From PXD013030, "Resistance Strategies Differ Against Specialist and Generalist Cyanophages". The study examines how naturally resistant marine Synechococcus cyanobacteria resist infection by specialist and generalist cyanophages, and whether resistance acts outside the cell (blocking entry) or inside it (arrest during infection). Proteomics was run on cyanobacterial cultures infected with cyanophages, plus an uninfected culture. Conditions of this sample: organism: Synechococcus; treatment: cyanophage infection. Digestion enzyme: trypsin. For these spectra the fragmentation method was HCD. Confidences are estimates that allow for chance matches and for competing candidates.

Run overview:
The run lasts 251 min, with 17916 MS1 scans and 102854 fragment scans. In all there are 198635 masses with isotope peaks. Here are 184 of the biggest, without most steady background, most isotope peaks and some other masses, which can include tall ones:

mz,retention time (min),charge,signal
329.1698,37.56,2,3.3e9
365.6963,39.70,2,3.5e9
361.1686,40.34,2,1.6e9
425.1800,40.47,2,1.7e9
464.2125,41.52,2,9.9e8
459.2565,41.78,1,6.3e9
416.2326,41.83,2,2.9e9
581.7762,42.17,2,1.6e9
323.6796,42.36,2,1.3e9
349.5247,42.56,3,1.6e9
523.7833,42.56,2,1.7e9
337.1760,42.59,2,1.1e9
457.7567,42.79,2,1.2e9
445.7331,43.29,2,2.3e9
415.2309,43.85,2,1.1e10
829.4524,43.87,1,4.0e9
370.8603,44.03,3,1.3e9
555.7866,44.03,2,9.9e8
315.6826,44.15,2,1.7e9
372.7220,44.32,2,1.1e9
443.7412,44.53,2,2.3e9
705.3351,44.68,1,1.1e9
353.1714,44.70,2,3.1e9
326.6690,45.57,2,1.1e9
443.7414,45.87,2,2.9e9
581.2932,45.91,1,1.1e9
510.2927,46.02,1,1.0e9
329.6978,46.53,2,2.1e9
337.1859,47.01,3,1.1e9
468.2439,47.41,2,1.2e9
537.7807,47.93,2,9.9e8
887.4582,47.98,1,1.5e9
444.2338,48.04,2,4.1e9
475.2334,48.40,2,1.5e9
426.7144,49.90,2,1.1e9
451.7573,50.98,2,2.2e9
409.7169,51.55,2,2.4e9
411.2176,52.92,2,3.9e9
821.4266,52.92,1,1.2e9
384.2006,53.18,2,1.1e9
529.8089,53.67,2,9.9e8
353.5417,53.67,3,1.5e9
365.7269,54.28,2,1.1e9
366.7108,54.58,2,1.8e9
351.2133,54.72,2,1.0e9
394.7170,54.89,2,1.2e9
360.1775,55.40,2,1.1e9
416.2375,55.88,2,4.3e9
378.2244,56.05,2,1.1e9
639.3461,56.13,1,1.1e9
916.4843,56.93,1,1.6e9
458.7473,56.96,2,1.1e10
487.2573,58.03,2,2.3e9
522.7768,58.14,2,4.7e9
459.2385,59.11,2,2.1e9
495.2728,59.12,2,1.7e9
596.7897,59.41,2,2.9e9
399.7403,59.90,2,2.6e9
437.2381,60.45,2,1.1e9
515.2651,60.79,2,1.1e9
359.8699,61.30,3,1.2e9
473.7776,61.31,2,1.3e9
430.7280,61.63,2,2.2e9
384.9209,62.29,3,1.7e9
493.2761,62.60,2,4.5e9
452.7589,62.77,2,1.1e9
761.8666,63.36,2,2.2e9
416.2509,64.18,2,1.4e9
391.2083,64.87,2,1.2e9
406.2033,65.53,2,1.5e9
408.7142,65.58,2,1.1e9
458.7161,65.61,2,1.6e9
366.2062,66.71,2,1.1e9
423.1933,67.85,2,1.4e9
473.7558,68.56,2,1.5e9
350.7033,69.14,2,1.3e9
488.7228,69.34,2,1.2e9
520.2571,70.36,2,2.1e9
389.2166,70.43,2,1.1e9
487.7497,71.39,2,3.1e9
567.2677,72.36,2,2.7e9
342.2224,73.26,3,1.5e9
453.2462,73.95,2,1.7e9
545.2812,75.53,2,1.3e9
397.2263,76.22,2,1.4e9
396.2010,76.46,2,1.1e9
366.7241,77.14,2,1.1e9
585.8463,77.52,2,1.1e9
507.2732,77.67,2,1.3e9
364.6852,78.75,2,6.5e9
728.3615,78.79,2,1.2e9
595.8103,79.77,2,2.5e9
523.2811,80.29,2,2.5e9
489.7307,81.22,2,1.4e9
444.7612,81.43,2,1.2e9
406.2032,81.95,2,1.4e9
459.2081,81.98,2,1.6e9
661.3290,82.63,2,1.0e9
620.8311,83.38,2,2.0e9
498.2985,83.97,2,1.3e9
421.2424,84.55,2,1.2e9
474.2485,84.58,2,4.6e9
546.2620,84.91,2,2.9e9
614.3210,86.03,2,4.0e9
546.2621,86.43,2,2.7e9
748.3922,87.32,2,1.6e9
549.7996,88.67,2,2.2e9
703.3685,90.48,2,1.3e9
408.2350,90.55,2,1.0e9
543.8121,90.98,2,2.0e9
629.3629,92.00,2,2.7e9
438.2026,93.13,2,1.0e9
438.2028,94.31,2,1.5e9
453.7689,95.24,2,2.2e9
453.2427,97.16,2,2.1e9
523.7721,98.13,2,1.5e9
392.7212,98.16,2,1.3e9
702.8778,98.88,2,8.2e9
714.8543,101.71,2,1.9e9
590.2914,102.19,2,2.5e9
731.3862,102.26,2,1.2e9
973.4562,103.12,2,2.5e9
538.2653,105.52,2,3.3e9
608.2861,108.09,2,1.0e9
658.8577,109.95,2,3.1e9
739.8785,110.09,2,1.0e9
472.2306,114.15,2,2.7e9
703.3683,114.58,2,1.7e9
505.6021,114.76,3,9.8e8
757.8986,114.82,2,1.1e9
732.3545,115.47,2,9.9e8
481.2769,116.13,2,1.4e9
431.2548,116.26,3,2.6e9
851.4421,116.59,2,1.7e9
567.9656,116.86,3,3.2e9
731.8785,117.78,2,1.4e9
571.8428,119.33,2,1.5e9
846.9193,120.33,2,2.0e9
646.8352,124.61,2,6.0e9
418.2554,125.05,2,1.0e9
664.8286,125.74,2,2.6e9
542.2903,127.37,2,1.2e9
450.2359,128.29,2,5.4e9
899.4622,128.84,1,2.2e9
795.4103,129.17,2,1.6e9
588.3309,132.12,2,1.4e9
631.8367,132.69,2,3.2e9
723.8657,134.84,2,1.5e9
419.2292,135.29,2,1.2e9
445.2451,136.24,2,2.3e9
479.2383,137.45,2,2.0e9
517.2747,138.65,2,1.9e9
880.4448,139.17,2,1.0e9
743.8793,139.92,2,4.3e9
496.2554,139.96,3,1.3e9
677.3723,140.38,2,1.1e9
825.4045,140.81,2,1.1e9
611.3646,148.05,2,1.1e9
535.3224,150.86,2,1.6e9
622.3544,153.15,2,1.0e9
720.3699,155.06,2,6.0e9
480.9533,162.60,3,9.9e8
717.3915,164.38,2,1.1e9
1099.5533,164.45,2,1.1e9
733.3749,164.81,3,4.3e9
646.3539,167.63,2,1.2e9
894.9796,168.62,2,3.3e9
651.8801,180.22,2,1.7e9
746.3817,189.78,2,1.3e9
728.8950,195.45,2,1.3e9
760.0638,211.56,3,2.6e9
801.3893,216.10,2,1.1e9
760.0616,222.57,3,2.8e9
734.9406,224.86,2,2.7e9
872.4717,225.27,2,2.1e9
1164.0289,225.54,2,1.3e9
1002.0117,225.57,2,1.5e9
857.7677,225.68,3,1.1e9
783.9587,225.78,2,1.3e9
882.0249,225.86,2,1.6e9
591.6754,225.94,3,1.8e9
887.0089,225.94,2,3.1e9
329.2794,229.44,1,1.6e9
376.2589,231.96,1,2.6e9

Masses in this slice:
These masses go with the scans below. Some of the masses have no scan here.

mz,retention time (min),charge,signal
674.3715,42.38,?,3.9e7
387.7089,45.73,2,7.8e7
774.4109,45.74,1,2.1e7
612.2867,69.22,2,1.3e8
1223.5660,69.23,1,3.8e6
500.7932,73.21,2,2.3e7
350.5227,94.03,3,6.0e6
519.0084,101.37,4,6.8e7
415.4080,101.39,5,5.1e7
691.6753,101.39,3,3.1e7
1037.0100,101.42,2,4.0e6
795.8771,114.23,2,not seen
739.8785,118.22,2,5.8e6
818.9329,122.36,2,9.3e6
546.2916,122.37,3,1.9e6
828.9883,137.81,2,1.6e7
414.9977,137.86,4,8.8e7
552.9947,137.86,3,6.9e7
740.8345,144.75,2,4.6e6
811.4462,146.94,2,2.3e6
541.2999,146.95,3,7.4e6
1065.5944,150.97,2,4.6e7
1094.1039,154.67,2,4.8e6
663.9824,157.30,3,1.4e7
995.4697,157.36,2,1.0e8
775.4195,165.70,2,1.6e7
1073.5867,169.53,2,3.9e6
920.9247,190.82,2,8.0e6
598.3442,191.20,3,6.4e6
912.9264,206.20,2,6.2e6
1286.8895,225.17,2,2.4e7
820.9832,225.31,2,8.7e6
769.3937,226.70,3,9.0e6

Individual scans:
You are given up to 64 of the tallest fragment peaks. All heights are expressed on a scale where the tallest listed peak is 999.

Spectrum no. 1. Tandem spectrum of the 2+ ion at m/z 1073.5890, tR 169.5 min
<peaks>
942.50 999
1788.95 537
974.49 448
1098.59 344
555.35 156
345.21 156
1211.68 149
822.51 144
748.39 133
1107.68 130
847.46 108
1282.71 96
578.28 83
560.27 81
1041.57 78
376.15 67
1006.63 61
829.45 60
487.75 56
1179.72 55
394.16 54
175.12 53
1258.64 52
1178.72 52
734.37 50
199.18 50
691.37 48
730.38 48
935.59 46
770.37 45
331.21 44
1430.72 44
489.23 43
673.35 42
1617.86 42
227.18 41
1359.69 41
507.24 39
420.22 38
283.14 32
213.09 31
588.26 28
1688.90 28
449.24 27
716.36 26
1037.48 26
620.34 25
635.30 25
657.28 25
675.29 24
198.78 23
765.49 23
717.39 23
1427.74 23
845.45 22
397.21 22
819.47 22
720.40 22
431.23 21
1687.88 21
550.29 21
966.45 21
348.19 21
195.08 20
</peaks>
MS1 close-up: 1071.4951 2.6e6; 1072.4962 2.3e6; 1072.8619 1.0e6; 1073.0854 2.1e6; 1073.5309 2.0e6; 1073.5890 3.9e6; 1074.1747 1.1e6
Explained peaks: 199.18 [a2+], 227.18 [b2+], 345.21 [y3+], 555.35 [y5+], 765.49 [y7+], 822.51 [y8+], 935.59 [y9+], 1006.63 [y10+], 1107.68 [y11+], 1178.72 [y12+], 1179.72 [y12+ M+1], 1688.90 [b17+]
Interpretation: IIETADH[Oxidation]TAATAIGPIPLPTK
Assignment confidence: 0.70
Next best: anything else (0.30)

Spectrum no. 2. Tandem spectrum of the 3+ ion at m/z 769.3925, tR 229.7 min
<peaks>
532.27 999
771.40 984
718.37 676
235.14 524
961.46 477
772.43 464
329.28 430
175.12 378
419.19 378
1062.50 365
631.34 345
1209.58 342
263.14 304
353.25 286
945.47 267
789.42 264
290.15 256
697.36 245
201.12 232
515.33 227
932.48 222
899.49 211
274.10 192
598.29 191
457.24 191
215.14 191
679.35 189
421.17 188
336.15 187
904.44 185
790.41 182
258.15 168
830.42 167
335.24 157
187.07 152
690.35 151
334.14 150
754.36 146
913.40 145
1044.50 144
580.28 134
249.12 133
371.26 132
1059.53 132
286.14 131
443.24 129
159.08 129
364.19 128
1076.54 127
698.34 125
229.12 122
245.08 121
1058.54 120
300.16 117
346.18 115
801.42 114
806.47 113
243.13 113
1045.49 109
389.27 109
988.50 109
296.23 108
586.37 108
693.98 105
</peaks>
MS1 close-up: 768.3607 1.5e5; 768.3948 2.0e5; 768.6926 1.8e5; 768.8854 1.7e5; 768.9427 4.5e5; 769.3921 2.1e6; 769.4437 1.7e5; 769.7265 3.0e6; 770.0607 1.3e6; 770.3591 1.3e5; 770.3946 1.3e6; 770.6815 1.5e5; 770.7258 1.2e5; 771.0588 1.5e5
Explained peaks: -
Interpretation: no peptide assigned

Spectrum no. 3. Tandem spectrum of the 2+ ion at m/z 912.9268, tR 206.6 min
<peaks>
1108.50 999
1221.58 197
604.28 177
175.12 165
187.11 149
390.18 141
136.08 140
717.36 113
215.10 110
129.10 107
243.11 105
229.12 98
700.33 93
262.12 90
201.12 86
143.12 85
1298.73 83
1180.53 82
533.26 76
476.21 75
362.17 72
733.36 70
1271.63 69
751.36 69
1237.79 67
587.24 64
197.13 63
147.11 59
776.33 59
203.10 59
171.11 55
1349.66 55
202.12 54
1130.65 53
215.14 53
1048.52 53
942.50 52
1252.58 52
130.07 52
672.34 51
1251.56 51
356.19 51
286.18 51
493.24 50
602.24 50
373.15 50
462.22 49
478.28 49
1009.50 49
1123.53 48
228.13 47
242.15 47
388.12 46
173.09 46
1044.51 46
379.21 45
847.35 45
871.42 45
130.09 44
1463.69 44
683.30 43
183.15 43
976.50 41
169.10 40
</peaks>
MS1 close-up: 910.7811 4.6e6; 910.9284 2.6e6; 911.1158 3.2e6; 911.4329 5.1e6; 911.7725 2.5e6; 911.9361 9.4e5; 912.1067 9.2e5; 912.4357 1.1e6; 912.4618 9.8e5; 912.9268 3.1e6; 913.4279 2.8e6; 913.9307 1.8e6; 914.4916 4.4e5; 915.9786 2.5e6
Explained peaks: 129.10 [y1-H2O+], 130.09 [y1-NH3+], 147.11 [y1+], 187.11 [a2+], 215.10 [b2+], 242.15 [int(QL)], 243.11 [int(NQ)], 262.12 [int(FN)], 356.19 [int(NQL)], 362.17 [b3+], 390.18 [int(FNQ)], 462.22 [y4+], 476.21 [b4+], 533.26 [y5+], 587.24 [b5-NH3+], 604.28 [b5+], 700.33 [b6-NH3+], 717.36 [b6+], 751.36 [y7+], 1108.50 [y10+], 1463.69 [y13+]
Interpretation: DVFNQLPMEFAAEADK
Assignment confidence: 0.99

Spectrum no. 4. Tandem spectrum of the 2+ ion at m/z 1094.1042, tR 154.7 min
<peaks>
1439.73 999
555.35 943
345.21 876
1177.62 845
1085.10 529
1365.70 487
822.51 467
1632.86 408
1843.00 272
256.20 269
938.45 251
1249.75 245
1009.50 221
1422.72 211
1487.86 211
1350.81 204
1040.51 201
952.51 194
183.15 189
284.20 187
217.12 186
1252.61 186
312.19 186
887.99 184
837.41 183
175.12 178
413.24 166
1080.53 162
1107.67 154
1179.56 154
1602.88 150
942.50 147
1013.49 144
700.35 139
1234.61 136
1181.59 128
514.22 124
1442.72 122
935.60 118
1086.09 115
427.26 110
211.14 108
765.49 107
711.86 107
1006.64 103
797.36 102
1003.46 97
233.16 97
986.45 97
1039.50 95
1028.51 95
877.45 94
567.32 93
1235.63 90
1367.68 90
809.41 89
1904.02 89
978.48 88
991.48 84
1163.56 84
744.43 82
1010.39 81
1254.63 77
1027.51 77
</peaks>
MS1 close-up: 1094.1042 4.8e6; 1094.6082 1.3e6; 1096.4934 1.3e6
Explained peaks: -
Interpretation: no reliable match

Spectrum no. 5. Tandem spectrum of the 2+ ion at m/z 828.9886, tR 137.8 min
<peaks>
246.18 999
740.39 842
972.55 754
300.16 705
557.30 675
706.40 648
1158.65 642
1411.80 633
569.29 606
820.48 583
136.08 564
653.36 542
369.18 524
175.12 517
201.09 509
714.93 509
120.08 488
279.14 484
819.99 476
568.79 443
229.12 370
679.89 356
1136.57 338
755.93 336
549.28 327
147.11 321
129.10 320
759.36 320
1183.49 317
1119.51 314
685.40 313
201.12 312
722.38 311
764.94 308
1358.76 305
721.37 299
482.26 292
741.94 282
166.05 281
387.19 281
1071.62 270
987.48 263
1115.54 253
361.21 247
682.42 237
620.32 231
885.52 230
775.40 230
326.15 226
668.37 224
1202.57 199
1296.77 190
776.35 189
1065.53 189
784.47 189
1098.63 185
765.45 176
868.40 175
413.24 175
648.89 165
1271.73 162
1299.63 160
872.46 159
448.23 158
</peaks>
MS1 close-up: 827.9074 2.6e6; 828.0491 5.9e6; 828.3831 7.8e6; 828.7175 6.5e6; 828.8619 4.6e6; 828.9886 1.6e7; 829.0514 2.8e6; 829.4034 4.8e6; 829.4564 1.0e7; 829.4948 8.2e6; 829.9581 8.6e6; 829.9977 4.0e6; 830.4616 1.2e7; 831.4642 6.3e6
Explained peaks: 120.08 [immonium F], 129.10 [y1-H2O+], 147.11 [y1+], 201.12 [a2+], 229.12 [b2+], 246.18 [y2+], 300.16 [b3+], 361.21 [y3+], 413.24 [b4+], 648.89 [b11++], 682.42 [b6+], 706.40 [b12++], 714.93 [y12++], 755.93 [b13++], 820.48 [precursor-NH3++], 1296.77 [b11+], 1411.80 [b12+]
Interpretation: VEAIIRPFKLEDVK
Assignment confidence: 0.90

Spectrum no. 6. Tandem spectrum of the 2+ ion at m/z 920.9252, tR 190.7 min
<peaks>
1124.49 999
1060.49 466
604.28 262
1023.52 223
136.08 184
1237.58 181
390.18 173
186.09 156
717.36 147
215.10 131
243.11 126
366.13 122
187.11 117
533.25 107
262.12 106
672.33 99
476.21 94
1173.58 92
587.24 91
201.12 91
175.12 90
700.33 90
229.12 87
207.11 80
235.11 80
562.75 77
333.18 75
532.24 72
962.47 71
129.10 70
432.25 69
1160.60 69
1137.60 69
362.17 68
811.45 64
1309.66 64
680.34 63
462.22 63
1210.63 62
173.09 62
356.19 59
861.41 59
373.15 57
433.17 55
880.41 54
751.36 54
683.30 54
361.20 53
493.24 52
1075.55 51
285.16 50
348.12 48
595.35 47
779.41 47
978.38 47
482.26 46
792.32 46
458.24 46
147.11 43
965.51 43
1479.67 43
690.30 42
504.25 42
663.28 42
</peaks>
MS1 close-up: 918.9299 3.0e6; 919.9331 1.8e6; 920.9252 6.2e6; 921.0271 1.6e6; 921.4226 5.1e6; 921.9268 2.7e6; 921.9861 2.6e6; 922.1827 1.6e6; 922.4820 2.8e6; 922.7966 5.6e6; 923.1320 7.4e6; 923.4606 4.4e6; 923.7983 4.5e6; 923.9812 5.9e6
Compared with scan 3, this peptide measures about 16.00 Da heavier. The peaks in common include scan 3's b3+, b4+, b5+, b6+, y1+, y4+, y5+ and y7+. Moved by the same mass: scan 3's y10+ to 1124.49, y13+ to 1479.67.
Explained peaks: 129.10 [y1-H2O+], 147.11 [y1+], 187.11 [a2+], 215.10 [b2+], 243.11 [int(NQ)], 262.12 [int(FN)], 333.18 [y3+], 356.19 [int(NQL)], 362.17 [b3+], 390.18 [int(FNQ)], 462.22 [y4+], 476.21 [b4+], 533.25 [y5+], 562.75 [y10++], 587.24 [b5-NH3+], 604.28 [b5+], 663.28 [int(PM[Oxidation]EFAA)], 700.33 [b6-NH3+], 717.36 [b6+], 751.36 [y7+], 880.41 [y8+], 1060.49 [y10-CH4SO+], 1124.49 [y10+], 1173.58 [y11-CH4SO+], 1479.67 [y13+]
Interpretation: DVFNQLPM[Oxidation]EFAAEADK
Assignment confidence: 0.99

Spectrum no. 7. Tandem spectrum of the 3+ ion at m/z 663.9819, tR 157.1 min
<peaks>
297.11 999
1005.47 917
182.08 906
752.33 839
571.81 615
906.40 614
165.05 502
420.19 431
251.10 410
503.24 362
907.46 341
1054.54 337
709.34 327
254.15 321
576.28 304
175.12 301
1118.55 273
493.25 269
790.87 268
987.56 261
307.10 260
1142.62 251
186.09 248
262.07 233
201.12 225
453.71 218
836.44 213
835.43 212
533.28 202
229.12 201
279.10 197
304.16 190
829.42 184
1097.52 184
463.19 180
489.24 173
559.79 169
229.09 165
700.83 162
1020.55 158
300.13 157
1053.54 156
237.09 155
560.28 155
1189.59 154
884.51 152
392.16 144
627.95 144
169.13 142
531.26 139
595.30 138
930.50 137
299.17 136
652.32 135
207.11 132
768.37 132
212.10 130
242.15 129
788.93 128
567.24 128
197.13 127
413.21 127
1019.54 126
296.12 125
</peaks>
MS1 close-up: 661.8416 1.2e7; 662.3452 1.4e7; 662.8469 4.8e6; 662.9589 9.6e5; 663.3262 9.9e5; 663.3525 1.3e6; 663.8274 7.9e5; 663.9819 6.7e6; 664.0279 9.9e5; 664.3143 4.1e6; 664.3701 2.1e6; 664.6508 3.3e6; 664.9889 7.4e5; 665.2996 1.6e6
Explained peaks: 182.08 [y1+], 186.09 [b2+], 201.12 [int(IS)], 229.09 [int(NN)], 229.12 [int(ID)], 254.15 [int(PGV)], 279.10 [y2-H2O+], 297.11 [y2+], 299.17 [int(IAN)], 300.13 [int(ANN)], 392.16 [int(NNY)], 413.21 [int(IANN)], 453.71 [b10++], 463.19 [int(ANNY)], 493.25 [b5+], 503.24 [b11++], 559.79 [b12++], 595.30 [b13++], 652.32 [b14++], 700.83 [b15-NH3++], 709.34 [b15++], 752.33 [b8+], 790.87 [b16++], 906.40 [b10+], 1005.47 [b11+], 1118.55 [b12+], 1189.59 [b13+]
Interpretation: ANHGISGDPGVIANNYIDY
Assignment confidence: 0.99

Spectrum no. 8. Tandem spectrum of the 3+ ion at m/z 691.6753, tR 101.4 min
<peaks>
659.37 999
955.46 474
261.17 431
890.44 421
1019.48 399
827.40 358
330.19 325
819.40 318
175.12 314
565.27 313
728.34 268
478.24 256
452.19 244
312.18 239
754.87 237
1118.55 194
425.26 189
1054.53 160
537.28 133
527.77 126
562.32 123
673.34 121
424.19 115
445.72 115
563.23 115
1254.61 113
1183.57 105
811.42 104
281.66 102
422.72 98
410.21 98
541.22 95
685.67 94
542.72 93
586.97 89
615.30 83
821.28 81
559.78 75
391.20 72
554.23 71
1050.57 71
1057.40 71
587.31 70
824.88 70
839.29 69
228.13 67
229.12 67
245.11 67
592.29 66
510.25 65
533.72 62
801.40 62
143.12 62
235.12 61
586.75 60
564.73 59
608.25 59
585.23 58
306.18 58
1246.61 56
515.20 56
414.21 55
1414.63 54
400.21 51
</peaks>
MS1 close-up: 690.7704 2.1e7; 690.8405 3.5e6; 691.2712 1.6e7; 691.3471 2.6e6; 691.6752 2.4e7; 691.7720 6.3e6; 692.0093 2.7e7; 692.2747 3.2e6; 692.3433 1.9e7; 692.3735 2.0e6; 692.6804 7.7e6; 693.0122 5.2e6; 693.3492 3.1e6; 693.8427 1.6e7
Explained peaks: 175.12 [y1+], 228.13 [int(VQ)], 229.12 [int(VE)], 235.12 [int(PH)], 281.66 [y4++], 312.18 [y2+], 330.19 [y5++], 391.20 [int(YVQ)], 410.21 [y6++], 414.21 [b8++], 424.19 [a5+], 425.26 [y3+], 445.72 [y7++], 452.19 [b5+], 478.24 [b9++], 510.25 [y8++], 527.77 [b10++], 537.28 [a6+], 559.78 [y9++], 562.32 [y4+], 565.27 [b6+], 592.29 [b11++], 615.30 [y10-NH3++], 659.37 [y5+], 673.34 [y11++], 685.67 [precursor-H2O+++], 728.34 [b7+], 754.87 [y12++], 811.42 [y13++], 819.40 [y6+], 824.88 [b15++], 827.40 [b8+], 890.44 [y7+], 955.46 [b9+], 1019.48 [y8+], 1054.53 [b10+], 1118.55 [y9+], 1183.57 [b11+], 1246.61 [y10+], 1254.61 [b12+], 1414.63 [b13+]
Interpretation: AGADHIYVQVEAC[Carbamidomethyl]PHLHR
Assignment confidence: 0.99

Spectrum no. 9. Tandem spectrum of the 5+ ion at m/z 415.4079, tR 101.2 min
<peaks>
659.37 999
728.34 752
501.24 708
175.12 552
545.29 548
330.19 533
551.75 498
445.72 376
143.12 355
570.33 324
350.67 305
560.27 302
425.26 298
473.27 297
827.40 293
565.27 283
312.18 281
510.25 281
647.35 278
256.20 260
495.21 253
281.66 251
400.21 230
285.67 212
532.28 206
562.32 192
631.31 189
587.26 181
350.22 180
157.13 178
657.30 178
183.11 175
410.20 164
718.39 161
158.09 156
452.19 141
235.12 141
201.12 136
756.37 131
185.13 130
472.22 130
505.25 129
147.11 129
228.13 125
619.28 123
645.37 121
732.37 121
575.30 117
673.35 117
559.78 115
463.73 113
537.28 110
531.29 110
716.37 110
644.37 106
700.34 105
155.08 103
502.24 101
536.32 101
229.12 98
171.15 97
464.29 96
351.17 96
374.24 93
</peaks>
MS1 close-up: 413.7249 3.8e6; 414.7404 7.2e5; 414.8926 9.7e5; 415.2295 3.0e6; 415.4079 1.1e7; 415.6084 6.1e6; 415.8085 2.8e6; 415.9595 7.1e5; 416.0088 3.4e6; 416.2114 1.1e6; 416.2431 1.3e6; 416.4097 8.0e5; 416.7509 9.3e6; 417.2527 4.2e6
Same neutral mass as scan 8, at another charge and at about the same time. Shared peaks include scan 8's y4+, y4++, y5+, y5++, y6++, y7++, y8++ and y9++.
Explained peaks: 158.09 [y1-NH3+], 175.12 [y1+], 201.12 [int(VE-CO)], 228.13 [int(VQ)], 229.12 [int(VE)], 235.12 [int(PH)], 281.66 [y4++], 312.18 [y2+], 330.19 [y5++], 410.20 [y6++], 425.26 [y3+], 445.72 [y7++], 452.19 [b5+], 501.24 [y8-H2O++], 510.25 [y8++], 537.28 [a6+], 559.78 [y9++], 562.32 [y4+], 565.27 [b6+], 659.37 [y5+], 700.34 [a7+], 728.34 [b7+], 827.40 [b8+]
Interpretation: AGADHIYVQVEAC[Carbamidomethyl]PHLHR
Assignment confidence: 0.99

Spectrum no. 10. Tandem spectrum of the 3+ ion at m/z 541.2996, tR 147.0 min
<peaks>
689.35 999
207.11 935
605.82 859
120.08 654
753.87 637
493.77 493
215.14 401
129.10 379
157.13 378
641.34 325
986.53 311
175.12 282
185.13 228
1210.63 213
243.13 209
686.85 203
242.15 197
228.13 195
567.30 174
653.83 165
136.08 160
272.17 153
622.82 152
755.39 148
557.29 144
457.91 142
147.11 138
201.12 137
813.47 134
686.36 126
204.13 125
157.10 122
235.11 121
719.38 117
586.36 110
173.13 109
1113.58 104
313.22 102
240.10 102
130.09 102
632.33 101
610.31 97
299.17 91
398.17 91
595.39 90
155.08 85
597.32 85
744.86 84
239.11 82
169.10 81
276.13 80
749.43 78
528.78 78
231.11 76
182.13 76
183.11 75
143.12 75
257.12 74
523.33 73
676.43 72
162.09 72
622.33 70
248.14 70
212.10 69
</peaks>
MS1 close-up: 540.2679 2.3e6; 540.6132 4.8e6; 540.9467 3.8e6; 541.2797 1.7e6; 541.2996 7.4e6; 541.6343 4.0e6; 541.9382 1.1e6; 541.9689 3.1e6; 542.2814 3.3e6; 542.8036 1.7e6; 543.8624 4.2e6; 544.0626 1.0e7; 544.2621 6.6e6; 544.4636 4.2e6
Explained peaks: 120.08 [immonium F], 157.13 [a2+], 175.12 [y1+], 185.13 [b2+], 212.10 [int(PGG)], 228.13 [int(AGV)], 242.15 [b3+], 299.17 [int(AGVA)], 398.17 [int(PGGAD)], 528.78 [y9++], 557.29 [y10++], 605.82 [y11++], 632.33 [y12-H2O++], 641.34 [y12++], 719.38 [y14++], 813.47 [y6+], 1113.58 [y10+], 1210.63 [y11+]
Interpretation: LAGVAPGGADHFLQLR
Assignment confidence: 0.99

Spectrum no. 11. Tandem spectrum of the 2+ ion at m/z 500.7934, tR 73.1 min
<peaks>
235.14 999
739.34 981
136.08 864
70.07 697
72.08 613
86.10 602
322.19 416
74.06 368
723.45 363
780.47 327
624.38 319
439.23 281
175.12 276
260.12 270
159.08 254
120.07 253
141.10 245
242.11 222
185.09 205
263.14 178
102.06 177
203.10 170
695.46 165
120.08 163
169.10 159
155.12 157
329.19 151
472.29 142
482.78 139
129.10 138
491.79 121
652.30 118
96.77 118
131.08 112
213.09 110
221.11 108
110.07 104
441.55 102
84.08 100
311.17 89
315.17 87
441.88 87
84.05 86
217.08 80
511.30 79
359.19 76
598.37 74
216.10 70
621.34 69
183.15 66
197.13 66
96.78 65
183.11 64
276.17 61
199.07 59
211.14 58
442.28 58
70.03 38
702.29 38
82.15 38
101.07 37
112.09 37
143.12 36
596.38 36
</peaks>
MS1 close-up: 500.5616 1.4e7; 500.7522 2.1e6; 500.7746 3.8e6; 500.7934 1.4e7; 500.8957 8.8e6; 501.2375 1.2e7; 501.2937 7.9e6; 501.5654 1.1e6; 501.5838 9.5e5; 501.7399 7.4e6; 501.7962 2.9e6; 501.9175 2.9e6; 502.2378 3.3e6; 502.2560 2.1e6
Explained peaks: 70.07 [immonium P], 72.08 [immonium V], 74.06 [a1+], 86.10 [immonium L/I], 102.06 [y1-H2O+], 112.09 [immonium R-NH3], 120.07 [y1+], 131.08 [a2+], 159.08 [b2+], 203.10 [y2-H2O+], 221.11 [y2+], 260.12 [y3-H2O+], 315.17 [b3+], 359.19 [y4-H2O+], 491.79 [precursor-H2O++], 511.30 [b5+], 624.38 [b6+], 695.46 [a7+], 723.45 [b7+], 780.47 [b8+]
Interpretation: TGRPVLVGTT
Assignment confidence: 0.99

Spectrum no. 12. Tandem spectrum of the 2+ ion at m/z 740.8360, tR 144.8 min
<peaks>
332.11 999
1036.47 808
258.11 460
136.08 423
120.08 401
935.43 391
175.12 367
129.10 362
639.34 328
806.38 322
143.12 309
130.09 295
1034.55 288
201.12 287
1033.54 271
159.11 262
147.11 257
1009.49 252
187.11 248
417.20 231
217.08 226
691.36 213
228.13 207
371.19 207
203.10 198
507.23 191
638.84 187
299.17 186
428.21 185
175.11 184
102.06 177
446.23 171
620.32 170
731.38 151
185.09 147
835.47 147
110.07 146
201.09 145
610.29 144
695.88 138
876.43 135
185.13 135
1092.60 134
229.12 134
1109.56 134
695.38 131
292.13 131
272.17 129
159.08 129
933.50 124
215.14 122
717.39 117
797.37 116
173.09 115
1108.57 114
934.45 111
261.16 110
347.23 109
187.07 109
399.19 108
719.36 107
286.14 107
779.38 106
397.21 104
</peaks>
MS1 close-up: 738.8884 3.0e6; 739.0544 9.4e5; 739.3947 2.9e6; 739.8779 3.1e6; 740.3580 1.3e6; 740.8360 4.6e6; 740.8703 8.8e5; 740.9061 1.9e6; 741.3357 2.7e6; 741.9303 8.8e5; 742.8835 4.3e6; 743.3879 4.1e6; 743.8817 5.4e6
Explained peaks: 102.06 [immonium E], 175.12 [y1+], 217.08 [b2+], 299.17 [int(ALN)], 332.11 [b3+], 507.23 [y4+], 620.32 [y5+], 691.36 [y6+], 806.38 [y7+], 935.43 [y8+], 1036.47 [y9+]
Interpretation: TDDITEDALNSMR
Assignment confidence: 0.99

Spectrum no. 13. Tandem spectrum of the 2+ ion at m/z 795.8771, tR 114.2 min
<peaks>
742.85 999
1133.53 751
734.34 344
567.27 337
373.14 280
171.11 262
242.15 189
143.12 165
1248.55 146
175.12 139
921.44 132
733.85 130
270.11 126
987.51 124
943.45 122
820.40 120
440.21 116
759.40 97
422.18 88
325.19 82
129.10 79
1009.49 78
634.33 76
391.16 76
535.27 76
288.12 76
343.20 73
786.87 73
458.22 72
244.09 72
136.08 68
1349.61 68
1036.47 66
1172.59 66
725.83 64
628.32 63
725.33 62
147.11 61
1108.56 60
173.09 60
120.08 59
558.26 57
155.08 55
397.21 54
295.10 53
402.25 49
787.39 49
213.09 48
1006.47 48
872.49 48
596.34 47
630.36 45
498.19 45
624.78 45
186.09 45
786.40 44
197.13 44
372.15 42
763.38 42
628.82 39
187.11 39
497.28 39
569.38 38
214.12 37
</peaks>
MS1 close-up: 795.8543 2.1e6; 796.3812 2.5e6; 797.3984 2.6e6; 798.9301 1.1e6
Explained peaks: 143.12 [a2+], 155.08 [int(AT-H2O)], 171.11 [b2+], 173.09 [int(AT)], 175.12 [y1+], 213.09 [int(DP)], 242.15 [b3+], 270.11 [int(ATD-H2O)], 288.12 [int(ATD)], 325.19 [b4-H2O+], 343.20 [b4+], 422.18 [y3+], 440.21 [b5-H2O+], 458.22 [b5+], 535.27 [y4+], 558.26 [y10-H2O++], 567.27 [y10++], 624.78 [y11++], 634.33 [y5+], 763.38 [y6+], 786.87 [precursor-H2O++], 820.40 [y7+], 921.44 [y8+], 1036.47 [y9+], 1133.53 [y10+], 1248.55 [y11+], 1349.61 [y12+]
Interpretation: GLATDPDTGEVLSC[Carbamidomethyl]R
Assignment confidence: 0.99

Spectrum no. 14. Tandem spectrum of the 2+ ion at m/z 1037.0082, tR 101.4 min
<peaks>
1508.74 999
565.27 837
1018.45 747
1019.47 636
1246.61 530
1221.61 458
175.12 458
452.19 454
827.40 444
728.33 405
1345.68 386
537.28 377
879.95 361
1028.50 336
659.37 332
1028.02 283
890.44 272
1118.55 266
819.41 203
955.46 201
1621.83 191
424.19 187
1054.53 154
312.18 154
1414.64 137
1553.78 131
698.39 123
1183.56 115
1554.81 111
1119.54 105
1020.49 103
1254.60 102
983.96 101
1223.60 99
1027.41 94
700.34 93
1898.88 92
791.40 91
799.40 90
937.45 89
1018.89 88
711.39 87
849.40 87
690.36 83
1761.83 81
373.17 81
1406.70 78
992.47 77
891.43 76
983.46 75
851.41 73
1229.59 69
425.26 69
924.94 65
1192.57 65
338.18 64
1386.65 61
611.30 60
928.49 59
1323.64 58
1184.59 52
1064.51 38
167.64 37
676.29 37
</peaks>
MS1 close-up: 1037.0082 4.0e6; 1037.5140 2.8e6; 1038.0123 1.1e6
Same neutral mass as scan 9, at another charge and at about the same time. Recurring here: that scan's b5+, b6+, b7+, b8+, y1+, y2+, y3+ and y5+.
Explained peaks: 175.12 [y1+], 312.18 [y2+], 424.19 [a5+], 425.26 [y3+], 452.19 [b5+], 537.28 [a6+], 565.27 [b6+], 659.37 [y5+], 700.34 [a7+], 728.33 [b7+], 819.41 [y6+], 827.40 [b8+], 879.95 [y14++], 890.44 [y7+], 937.45 [y15++], 955.46 [b9+], 1028.50 [precursor-NH3++], 1054.53 [b10+], 1118.55 [y9+], 1183.56 [b11+], 1229.59 [y10-NH3+], 1246.61 [y10+], 1254.60 [b12+], 1345.68 [y11+], 1386.65 [a13+], 1414.64 [b13+], 1508.74 [y12+], 1621.83 [y13+], 1761.83 [b16+], 1898.88 [b17+]
Interpretation: AGADHIYVQVEAC[Carbamidomethyl]PHLHR
Assignment confidence: 0.99

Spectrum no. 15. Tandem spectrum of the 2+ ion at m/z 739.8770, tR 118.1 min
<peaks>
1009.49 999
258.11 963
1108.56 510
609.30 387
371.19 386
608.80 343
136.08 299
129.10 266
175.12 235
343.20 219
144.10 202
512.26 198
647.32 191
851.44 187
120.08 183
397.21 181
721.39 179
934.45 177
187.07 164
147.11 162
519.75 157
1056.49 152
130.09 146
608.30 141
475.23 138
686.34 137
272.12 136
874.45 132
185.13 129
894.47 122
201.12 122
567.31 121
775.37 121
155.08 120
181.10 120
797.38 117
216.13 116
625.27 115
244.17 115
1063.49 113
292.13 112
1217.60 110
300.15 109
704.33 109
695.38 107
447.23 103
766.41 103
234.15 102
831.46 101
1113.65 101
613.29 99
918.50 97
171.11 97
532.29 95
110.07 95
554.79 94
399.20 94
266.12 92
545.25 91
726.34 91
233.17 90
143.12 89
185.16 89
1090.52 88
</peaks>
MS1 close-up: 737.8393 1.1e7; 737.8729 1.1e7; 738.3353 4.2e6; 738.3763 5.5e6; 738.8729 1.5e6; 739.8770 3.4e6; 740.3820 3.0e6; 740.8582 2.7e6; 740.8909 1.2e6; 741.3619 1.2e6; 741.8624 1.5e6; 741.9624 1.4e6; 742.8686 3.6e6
Explained peaks: 175.12 [y1+], 447.23 [y4+], 704.33 [y7+], 775.37 [y8+], 874.45 [y9+], 1056.49 [y11-H2O+]
Interpretation: TSLTEAVAAADSQGR with an M+2 precursor
Assignment confidence: 0.55
Next best: anything else (0.45)

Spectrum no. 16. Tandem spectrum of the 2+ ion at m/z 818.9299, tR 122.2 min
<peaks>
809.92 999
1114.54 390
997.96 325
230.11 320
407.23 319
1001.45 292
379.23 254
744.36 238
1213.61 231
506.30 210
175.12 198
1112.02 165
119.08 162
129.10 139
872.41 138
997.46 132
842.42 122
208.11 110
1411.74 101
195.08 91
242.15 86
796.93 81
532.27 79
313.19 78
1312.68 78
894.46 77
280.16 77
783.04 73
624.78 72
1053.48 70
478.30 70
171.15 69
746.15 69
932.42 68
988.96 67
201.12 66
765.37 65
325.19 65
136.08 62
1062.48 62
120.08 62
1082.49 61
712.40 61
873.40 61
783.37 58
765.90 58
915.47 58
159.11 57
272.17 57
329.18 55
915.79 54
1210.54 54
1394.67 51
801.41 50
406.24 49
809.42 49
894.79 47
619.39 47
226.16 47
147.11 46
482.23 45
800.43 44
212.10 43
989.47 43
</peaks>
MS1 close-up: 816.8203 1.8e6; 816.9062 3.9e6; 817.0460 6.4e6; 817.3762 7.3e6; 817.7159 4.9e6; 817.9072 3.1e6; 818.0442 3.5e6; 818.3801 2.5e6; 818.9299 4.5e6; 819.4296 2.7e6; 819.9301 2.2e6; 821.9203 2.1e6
Explained peaks: 175.12 [y1+], 208.11 [b2-H2O+], 325.19 [b3+], 406.24 [b4-H2O+], 407.23 [b4-NH3+], 506.30 [b5-NH3+], 532.27 [y4+], 619.39 [b6-NH3+], 744.36 [y6+], 809.92 [precursor-H2O++], 872.41 [y7+], 1001.45 [y8+], 1114.54 [y9+], 1213.61 [y10+], 1312.68 [y11+], 1411.74 [y12+]
Interpretation: QPVVVIEQPDEVER
Assignment confidence: 0.99

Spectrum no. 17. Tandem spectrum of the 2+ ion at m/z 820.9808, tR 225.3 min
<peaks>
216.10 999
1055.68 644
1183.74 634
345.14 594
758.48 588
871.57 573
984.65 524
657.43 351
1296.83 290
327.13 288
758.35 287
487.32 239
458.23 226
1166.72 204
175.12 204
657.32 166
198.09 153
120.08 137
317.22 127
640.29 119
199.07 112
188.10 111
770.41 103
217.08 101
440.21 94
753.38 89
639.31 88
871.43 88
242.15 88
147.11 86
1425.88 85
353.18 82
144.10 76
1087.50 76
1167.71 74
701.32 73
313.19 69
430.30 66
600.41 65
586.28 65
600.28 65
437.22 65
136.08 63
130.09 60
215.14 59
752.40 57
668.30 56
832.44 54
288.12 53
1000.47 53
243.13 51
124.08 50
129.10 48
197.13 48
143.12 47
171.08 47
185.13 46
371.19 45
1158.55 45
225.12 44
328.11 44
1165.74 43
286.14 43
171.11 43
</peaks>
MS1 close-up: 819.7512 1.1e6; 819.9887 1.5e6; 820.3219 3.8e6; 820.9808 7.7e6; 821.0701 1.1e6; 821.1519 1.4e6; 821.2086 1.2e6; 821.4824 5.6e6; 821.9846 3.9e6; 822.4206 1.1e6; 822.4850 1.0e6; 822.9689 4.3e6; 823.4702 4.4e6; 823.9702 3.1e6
Explained peaks: 129.10 [y1-H2O+], 130.09 [y1-NH3+], 143.12 [int(GL-CO)], 147.11 [y1+], 171.11 [int(GL)], 185.13 [int(AL)], 188.10 [a2+], 197.13 [int(IT-H2O)], 198.09 [b2-H2O+], 199.07 [b2-NH3+], 215.14 [int(IT)], 216.10 [b2+], 225.12 [int(EI-H2O)], 242.15 [int(IQ)], 243.13 [int(EI)], 313.19 [int(IQA)], 317.22 [y3+], 327.13 [b3-H2O+], 345.14 [b3+], 353.18 [int(EIQ-H2O)], 371.19 [int(EIQ)], 430.30 [y4+], 440.21 [b4-H2O+], 458.23 [b4+], 487.32 [y5+], 586.28 [b5+], 600.41 [y6+], 639.31 [b6-H2O+], 640.29 [b6-NH3+], 657.32 [b6+], 657.43 [y7+], 752.40 [b7-H2O+], 753.38 [b7-NH3+], 758.48 [y8+], 770.41 [b7+], 871.57 [y9+], 984.65 [y10+], 1055.68 [y11+], 1165.74 [y12-H2O+], 1166.72 [y12-NH3+], 1183.74 [y12+], 1296.83 [y13+]
Interpretation: NTEIQALITGLGLGIK
Assignment confidence: 0.99

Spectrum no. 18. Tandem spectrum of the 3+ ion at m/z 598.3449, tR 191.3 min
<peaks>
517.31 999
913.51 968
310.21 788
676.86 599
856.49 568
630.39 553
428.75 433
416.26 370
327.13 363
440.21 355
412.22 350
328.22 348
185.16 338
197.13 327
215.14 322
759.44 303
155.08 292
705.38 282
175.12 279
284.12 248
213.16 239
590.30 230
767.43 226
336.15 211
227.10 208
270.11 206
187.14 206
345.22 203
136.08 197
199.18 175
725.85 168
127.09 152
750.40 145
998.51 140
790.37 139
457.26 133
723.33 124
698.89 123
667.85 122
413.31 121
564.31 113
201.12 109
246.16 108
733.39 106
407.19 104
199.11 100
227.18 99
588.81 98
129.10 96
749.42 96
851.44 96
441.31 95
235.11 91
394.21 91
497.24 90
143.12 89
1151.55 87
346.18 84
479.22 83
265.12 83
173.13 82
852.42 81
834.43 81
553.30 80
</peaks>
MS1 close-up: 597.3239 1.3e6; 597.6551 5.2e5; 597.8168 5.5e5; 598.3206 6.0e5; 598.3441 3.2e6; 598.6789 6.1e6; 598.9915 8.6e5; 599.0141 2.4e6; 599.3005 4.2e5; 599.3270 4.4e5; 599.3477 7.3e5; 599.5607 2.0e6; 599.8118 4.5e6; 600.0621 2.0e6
Explained peaks: -
Interpretation: not identified

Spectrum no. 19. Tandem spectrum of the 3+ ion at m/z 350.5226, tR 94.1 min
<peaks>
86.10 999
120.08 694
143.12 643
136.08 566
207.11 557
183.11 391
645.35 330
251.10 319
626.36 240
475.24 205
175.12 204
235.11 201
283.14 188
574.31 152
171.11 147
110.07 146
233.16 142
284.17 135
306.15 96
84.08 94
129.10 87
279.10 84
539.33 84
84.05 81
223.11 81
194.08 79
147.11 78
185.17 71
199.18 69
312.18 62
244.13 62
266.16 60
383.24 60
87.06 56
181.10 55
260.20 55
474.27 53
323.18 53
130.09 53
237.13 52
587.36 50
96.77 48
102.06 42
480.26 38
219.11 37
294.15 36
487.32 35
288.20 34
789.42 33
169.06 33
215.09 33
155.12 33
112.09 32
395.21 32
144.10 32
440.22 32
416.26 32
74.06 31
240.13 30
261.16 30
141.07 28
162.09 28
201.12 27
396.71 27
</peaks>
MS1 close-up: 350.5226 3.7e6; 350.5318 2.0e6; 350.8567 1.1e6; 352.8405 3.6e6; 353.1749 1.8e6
Explained peaks: 110.07 [immonium H], 112.09 [immonium R-NH3], 120.08 [immonium F], 136.08 [immonium Y], 175.12 [y1+], 240.13 [b3-H2O+], 312.18 [y2+], 323.18 [y5++], 396.71 [y6++], 475.24 [y3+], 574.31 [y4+], 645.35 [y5+]
Interpretation: SVAFAVYHR
Assignment confidence: 0.99

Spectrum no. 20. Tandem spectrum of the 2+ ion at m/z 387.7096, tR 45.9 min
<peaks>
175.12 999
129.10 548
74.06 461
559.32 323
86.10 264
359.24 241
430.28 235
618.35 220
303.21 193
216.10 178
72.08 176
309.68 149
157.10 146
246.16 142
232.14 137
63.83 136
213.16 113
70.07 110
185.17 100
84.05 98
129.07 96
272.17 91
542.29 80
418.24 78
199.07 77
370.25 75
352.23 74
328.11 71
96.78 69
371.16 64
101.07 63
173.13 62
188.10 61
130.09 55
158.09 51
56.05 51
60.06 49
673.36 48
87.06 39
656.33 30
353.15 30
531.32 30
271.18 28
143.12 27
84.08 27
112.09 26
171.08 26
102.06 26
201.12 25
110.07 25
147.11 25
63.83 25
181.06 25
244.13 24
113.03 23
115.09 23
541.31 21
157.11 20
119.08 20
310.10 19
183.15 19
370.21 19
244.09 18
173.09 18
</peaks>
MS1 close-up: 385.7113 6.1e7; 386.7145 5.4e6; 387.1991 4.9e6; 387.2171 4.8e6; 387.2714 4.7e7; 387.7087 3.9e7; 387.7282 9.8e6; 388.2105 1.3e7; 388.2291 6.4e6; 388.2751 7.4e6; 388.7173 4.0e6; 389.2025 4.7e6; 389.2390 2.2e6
Explained peaks: 74.06 [a1+], 84.05 [immonium E-H2O], 86.10 [immonium L/I], 87.06 [immonium N], 102.06 [immonium E], 112.09 [immonium R-NH3], 157.11 [y1-H2O+], 158.09 [y1-NH3+], 175.12 [y1+], 188.10 [a2+], 199.07 [b2-NH3+], 216.10 [b2+], 244.09 [int(NE)], 246.16 [y2+], 328.11 [b3-NH3+], 359.24 [y3+], 430.28 [y4+], 541.31 [y5-H2O+], 542.29 [y5-NH3+], 559.32 [y5+], 656.33 [y6-NH3+], 673.36 [y6+]
Interpretation: TNEALAR
Assignment confidence: 0.99

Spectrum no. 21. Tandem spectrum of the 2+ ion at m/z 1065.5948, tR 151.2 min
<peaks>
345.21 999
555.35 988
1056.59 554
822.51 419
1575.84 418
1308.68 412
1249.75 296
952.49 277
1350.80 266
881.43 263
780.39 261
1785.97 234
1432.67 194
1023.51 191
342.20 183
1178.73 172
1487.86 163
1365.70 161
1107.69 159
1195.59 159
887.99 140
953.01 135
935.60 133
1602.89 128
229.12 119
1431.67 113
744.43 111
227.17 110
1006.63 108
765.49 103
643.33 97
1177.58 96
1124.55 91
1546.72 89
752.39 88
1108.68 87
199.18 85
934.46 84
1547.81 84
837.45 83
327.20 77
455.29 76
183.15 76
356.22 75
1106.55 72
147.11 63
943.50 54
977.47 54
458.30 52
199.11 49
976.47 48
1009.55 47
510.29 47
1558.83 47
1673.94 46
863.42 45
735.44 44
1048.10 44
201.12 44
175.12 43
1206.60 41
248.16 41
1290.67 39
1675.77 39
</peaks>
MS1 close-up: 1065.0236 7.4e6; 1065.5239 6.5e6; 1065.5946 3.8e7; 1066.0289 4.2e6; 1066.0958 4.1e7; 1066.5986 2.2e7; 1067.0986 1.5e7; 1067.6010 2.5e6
Explained peaks: 147.11 [y1+], 199.11 [int(PT)], 199.18 [a2+], 227.17 [b2+], 248.16 [y2+], 327.20 [y3-H2O+], 345.21 [y3+], 356.22 [b3+], 458.30 [y4+], 510.29 [b5-H2O+], 555.35 [y5+], 643.33 [b6+], 744.43 [y15++], 752.39 [a7+], 765.49 [y7+], 780.39 [b7+], 822.51 [y8+], 863.42 [b8-H2O+], 881.43 [b8+], 887.99 [y18++], 934.46 [b9-H2O+], 935.60 [y9+], 943.50 [y19-H2O++], 1006.63 [y10+], 1023.51 [b10+], 1056.59 [precursor-H2O++], 1106.55 [b11-H2O+], 1124.55 [b11+], 1177.58 [b12-H2O+], 1195.59 [b12+], 1249.75 [y13+], 1290.67 [b13-H2O+], 1308.68 [b13+], 1350.80 [y14+], 1365.70 [b14+], 1487.86 [y15+], 1575.84 [b16+], 1602.89 [y16+], 1785.97 [b18+]
Interpretation: IIETADHTAATAIGPIPLPTK
Assignment confidence: 0.99

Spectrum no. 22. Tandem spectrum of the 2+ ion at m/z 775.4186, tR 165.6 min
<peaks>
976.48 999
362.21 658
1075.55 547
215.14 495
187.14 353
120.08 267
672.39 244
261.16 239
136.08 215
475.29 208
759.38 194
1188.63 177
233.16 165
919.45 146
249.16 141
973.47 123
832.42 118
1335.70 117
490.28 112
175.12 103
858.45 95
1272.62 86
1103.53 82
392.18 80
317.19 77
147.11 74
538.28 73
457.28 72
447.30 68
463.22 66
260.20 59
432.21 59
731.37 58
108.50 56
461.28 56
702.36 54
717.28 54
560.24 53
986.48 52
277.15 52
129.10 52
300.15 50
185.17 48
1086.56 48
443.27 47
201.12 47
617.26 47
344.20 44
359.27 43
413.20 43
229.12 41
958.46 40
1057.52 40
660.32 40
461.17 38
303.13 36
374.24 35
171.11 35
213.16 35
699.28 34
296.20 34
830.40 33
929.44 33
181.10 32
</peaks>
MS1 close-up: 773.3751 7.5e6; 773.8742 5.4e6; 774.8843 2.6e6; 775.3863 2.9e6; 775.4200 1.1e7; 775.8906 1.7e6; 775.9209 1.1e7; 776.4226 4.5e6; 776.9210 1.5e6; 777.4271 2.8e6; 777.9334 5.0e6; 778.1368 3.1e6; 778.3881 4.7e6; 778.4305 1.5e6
Explained peaks: 120.08 [immonium F], 129.10 [y1-H2O+], 147.11 [y1+], 185.17 [int(LV-CO)], 187.14 [a2+], 201.12 [int(EV-CO)], 213.16 [int(LV)], 215.14 [b2+], 229.12 [int(EV)], 233.16 [int(LF-CO)], 260.20 [y2+], 261.16 [int(LF)], 344.20 [b3-H2O+], 359.27 [y3+], 362.21 [b3+], 374.24 [int(LFL)], 413.20 [int(PSEV)], 447.30 [a4+], 457.28 [b4-H2O+], 475.29 [b4+], 538.28 [y10++], 672.39 [y6+], 832.42 [y7+], 919.45 [y8+], 958.46 [y9-H2O+], 976.48 [y9+], 1075.55 [y10+], 1188.63 [y11+], 1272.62 [b12-H2O+], 1335.70 [y12+]
Interpretation: TLFLVGSC[Carbamidomethyl]PSEVIK
Assignment confidence: 0.99

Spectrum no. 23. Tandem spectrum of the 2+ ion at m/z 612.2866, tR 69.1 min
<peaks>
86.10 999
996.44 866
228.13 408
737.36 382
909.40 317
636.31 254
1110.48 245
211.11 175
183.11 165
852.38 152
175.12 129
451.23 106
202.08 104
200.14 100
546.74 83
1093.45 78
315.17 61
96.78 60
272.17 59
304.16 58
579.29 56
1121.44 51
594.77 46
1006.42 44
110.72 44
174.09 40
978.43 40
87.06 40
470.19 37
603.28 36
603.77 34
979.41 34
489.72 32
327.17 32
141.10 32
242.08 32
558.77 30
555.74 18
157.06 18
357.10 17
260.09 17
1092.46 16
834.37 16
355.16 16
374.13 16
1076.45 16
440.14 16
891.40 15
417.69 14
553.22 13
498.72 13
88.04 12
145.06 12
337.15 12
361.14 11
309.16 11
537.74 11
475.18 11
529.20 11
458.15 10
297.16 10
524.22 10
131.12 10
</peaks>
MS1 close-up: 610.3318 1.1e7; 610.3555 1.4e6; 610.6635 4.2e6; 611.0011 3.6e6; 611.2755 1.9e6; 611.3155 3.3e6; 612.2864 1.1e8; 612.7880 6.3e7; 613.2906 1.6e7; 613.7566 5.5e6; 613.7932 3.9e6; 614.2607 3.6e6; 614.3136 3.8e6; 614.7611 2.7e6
Explained peaks: 86.10 [immonium L/I], 87.06 [immonium N], 88.04 [immonium D], 145.06 [int(SG)], 174.09 [int(NS-CO)], 175.12 [y1+], 200.14 [a2+], 202.08 [int(NS)], 211.11 [b2-NH3+], 228.13 [b2+], 242.08 [int(SGD-H2O)], 260.09 [int(SGD)], 297.16 [b3-H2O+], 304.16 [y2+], 315.17 [b3+], 355.16 [b4-NH3+], 361.14 [int(SGDT)], 374.13 [int(NSGD)], 417.69 [y7-H2O++], 451.23 [y3+], 470.19 [b5-NH3+], 489.72 [y9-H2O++], 498.72 [y9++], 546.74 [y10-H2O++], 555.74 [y10++], 579.29 [y4+], 603.28 [precursor-H2O++], 603.77 [precursor-NH3++], 636.31 [y5+], 737.36 [y6+], 834.37 [y7-H2O+], 852.38 [y7+], 891.40 [y8-H2O+], 909.40 [y8+], 978.43 [y9-H2O+], 979.41 [y9-NH3+], 996.44 [y9+], 1092.46 [y10-H2O+], 1093.45 [y10-NH3+], 1110.48 [y10+]
Interpretation: INSGDTGQFER
Assignment confidence: 0.99

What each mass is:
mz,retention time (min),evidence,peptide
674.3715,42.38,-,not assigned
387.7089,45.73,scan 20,TNEALAR
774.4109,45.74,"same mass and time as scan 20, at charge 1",TNEALAR
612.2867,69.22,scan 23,INSGDTGQFER
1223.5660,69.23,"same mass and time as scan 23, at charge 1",INSGDTGQFER
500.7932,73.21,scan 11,TGRPVLVGTT
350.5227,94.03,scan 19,SVAFAVYHR
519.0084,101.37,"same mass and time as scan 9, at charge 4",AGADHIYVQVEAC[Carbamidomethyl]PHLHR
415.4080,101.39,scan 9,AGADHIYVQVEAC[Carbamidomethyl]PHLHR
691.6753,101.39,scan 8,AGADHIYVQVEAC[Carbamidomethyl]PHLHR
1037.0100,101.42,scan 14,AGADHIYVQVEAC[Carbamidomethyl]PHLHR
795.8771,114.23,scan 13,GLATDPDTGEVLSC[Carbamidomethyl]R
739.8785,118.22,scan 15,TSLTEAVAAADSQGR with an M+2 precursor (uncertain)
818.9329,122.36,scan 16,QPVVVIEQPDEVER
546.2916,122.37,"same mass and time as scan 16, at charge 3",QPVVVIEQPDEVER
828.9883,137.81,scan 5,VEAIIRPFKLEDVK
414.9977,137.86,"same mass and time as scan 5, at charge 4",VEAIIRPFKLEDVK
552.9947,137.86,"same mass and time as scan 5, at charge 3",VEAIIRPFKLEDVK
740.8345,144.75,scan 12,TDDITEDALNSMR
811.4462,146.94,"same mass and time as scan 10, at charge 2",LAGVAPGGADHFLQLR
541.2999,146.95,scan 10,LAGVAPGGADHFLQLR
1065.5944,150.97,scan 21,IIETADHTAATAIGPIPLPTK
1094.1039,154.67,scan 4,not assigned
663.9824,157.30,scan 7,ANHGISGDPGVIANNYIDY
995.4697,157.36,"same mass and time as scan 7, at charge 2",ANHGISGDPGVIANNYIDY
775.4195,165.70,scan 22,TLFLVGSC[Carbamidomethyl]PSEVIK
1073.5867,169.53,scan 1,IIETADH[Oxidation]TAATAIGPIPLPTK (uncertain)
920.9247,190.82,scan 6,DVFNQLPM[Oxidation]EFAAEADK
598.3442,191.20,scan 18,not assigned
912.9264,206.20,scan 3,DVFNQLPMEFAAEADK
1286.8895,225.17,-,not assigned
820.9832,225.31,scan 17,NTEIQALITGLGLGIK
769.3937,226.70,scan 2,not assigned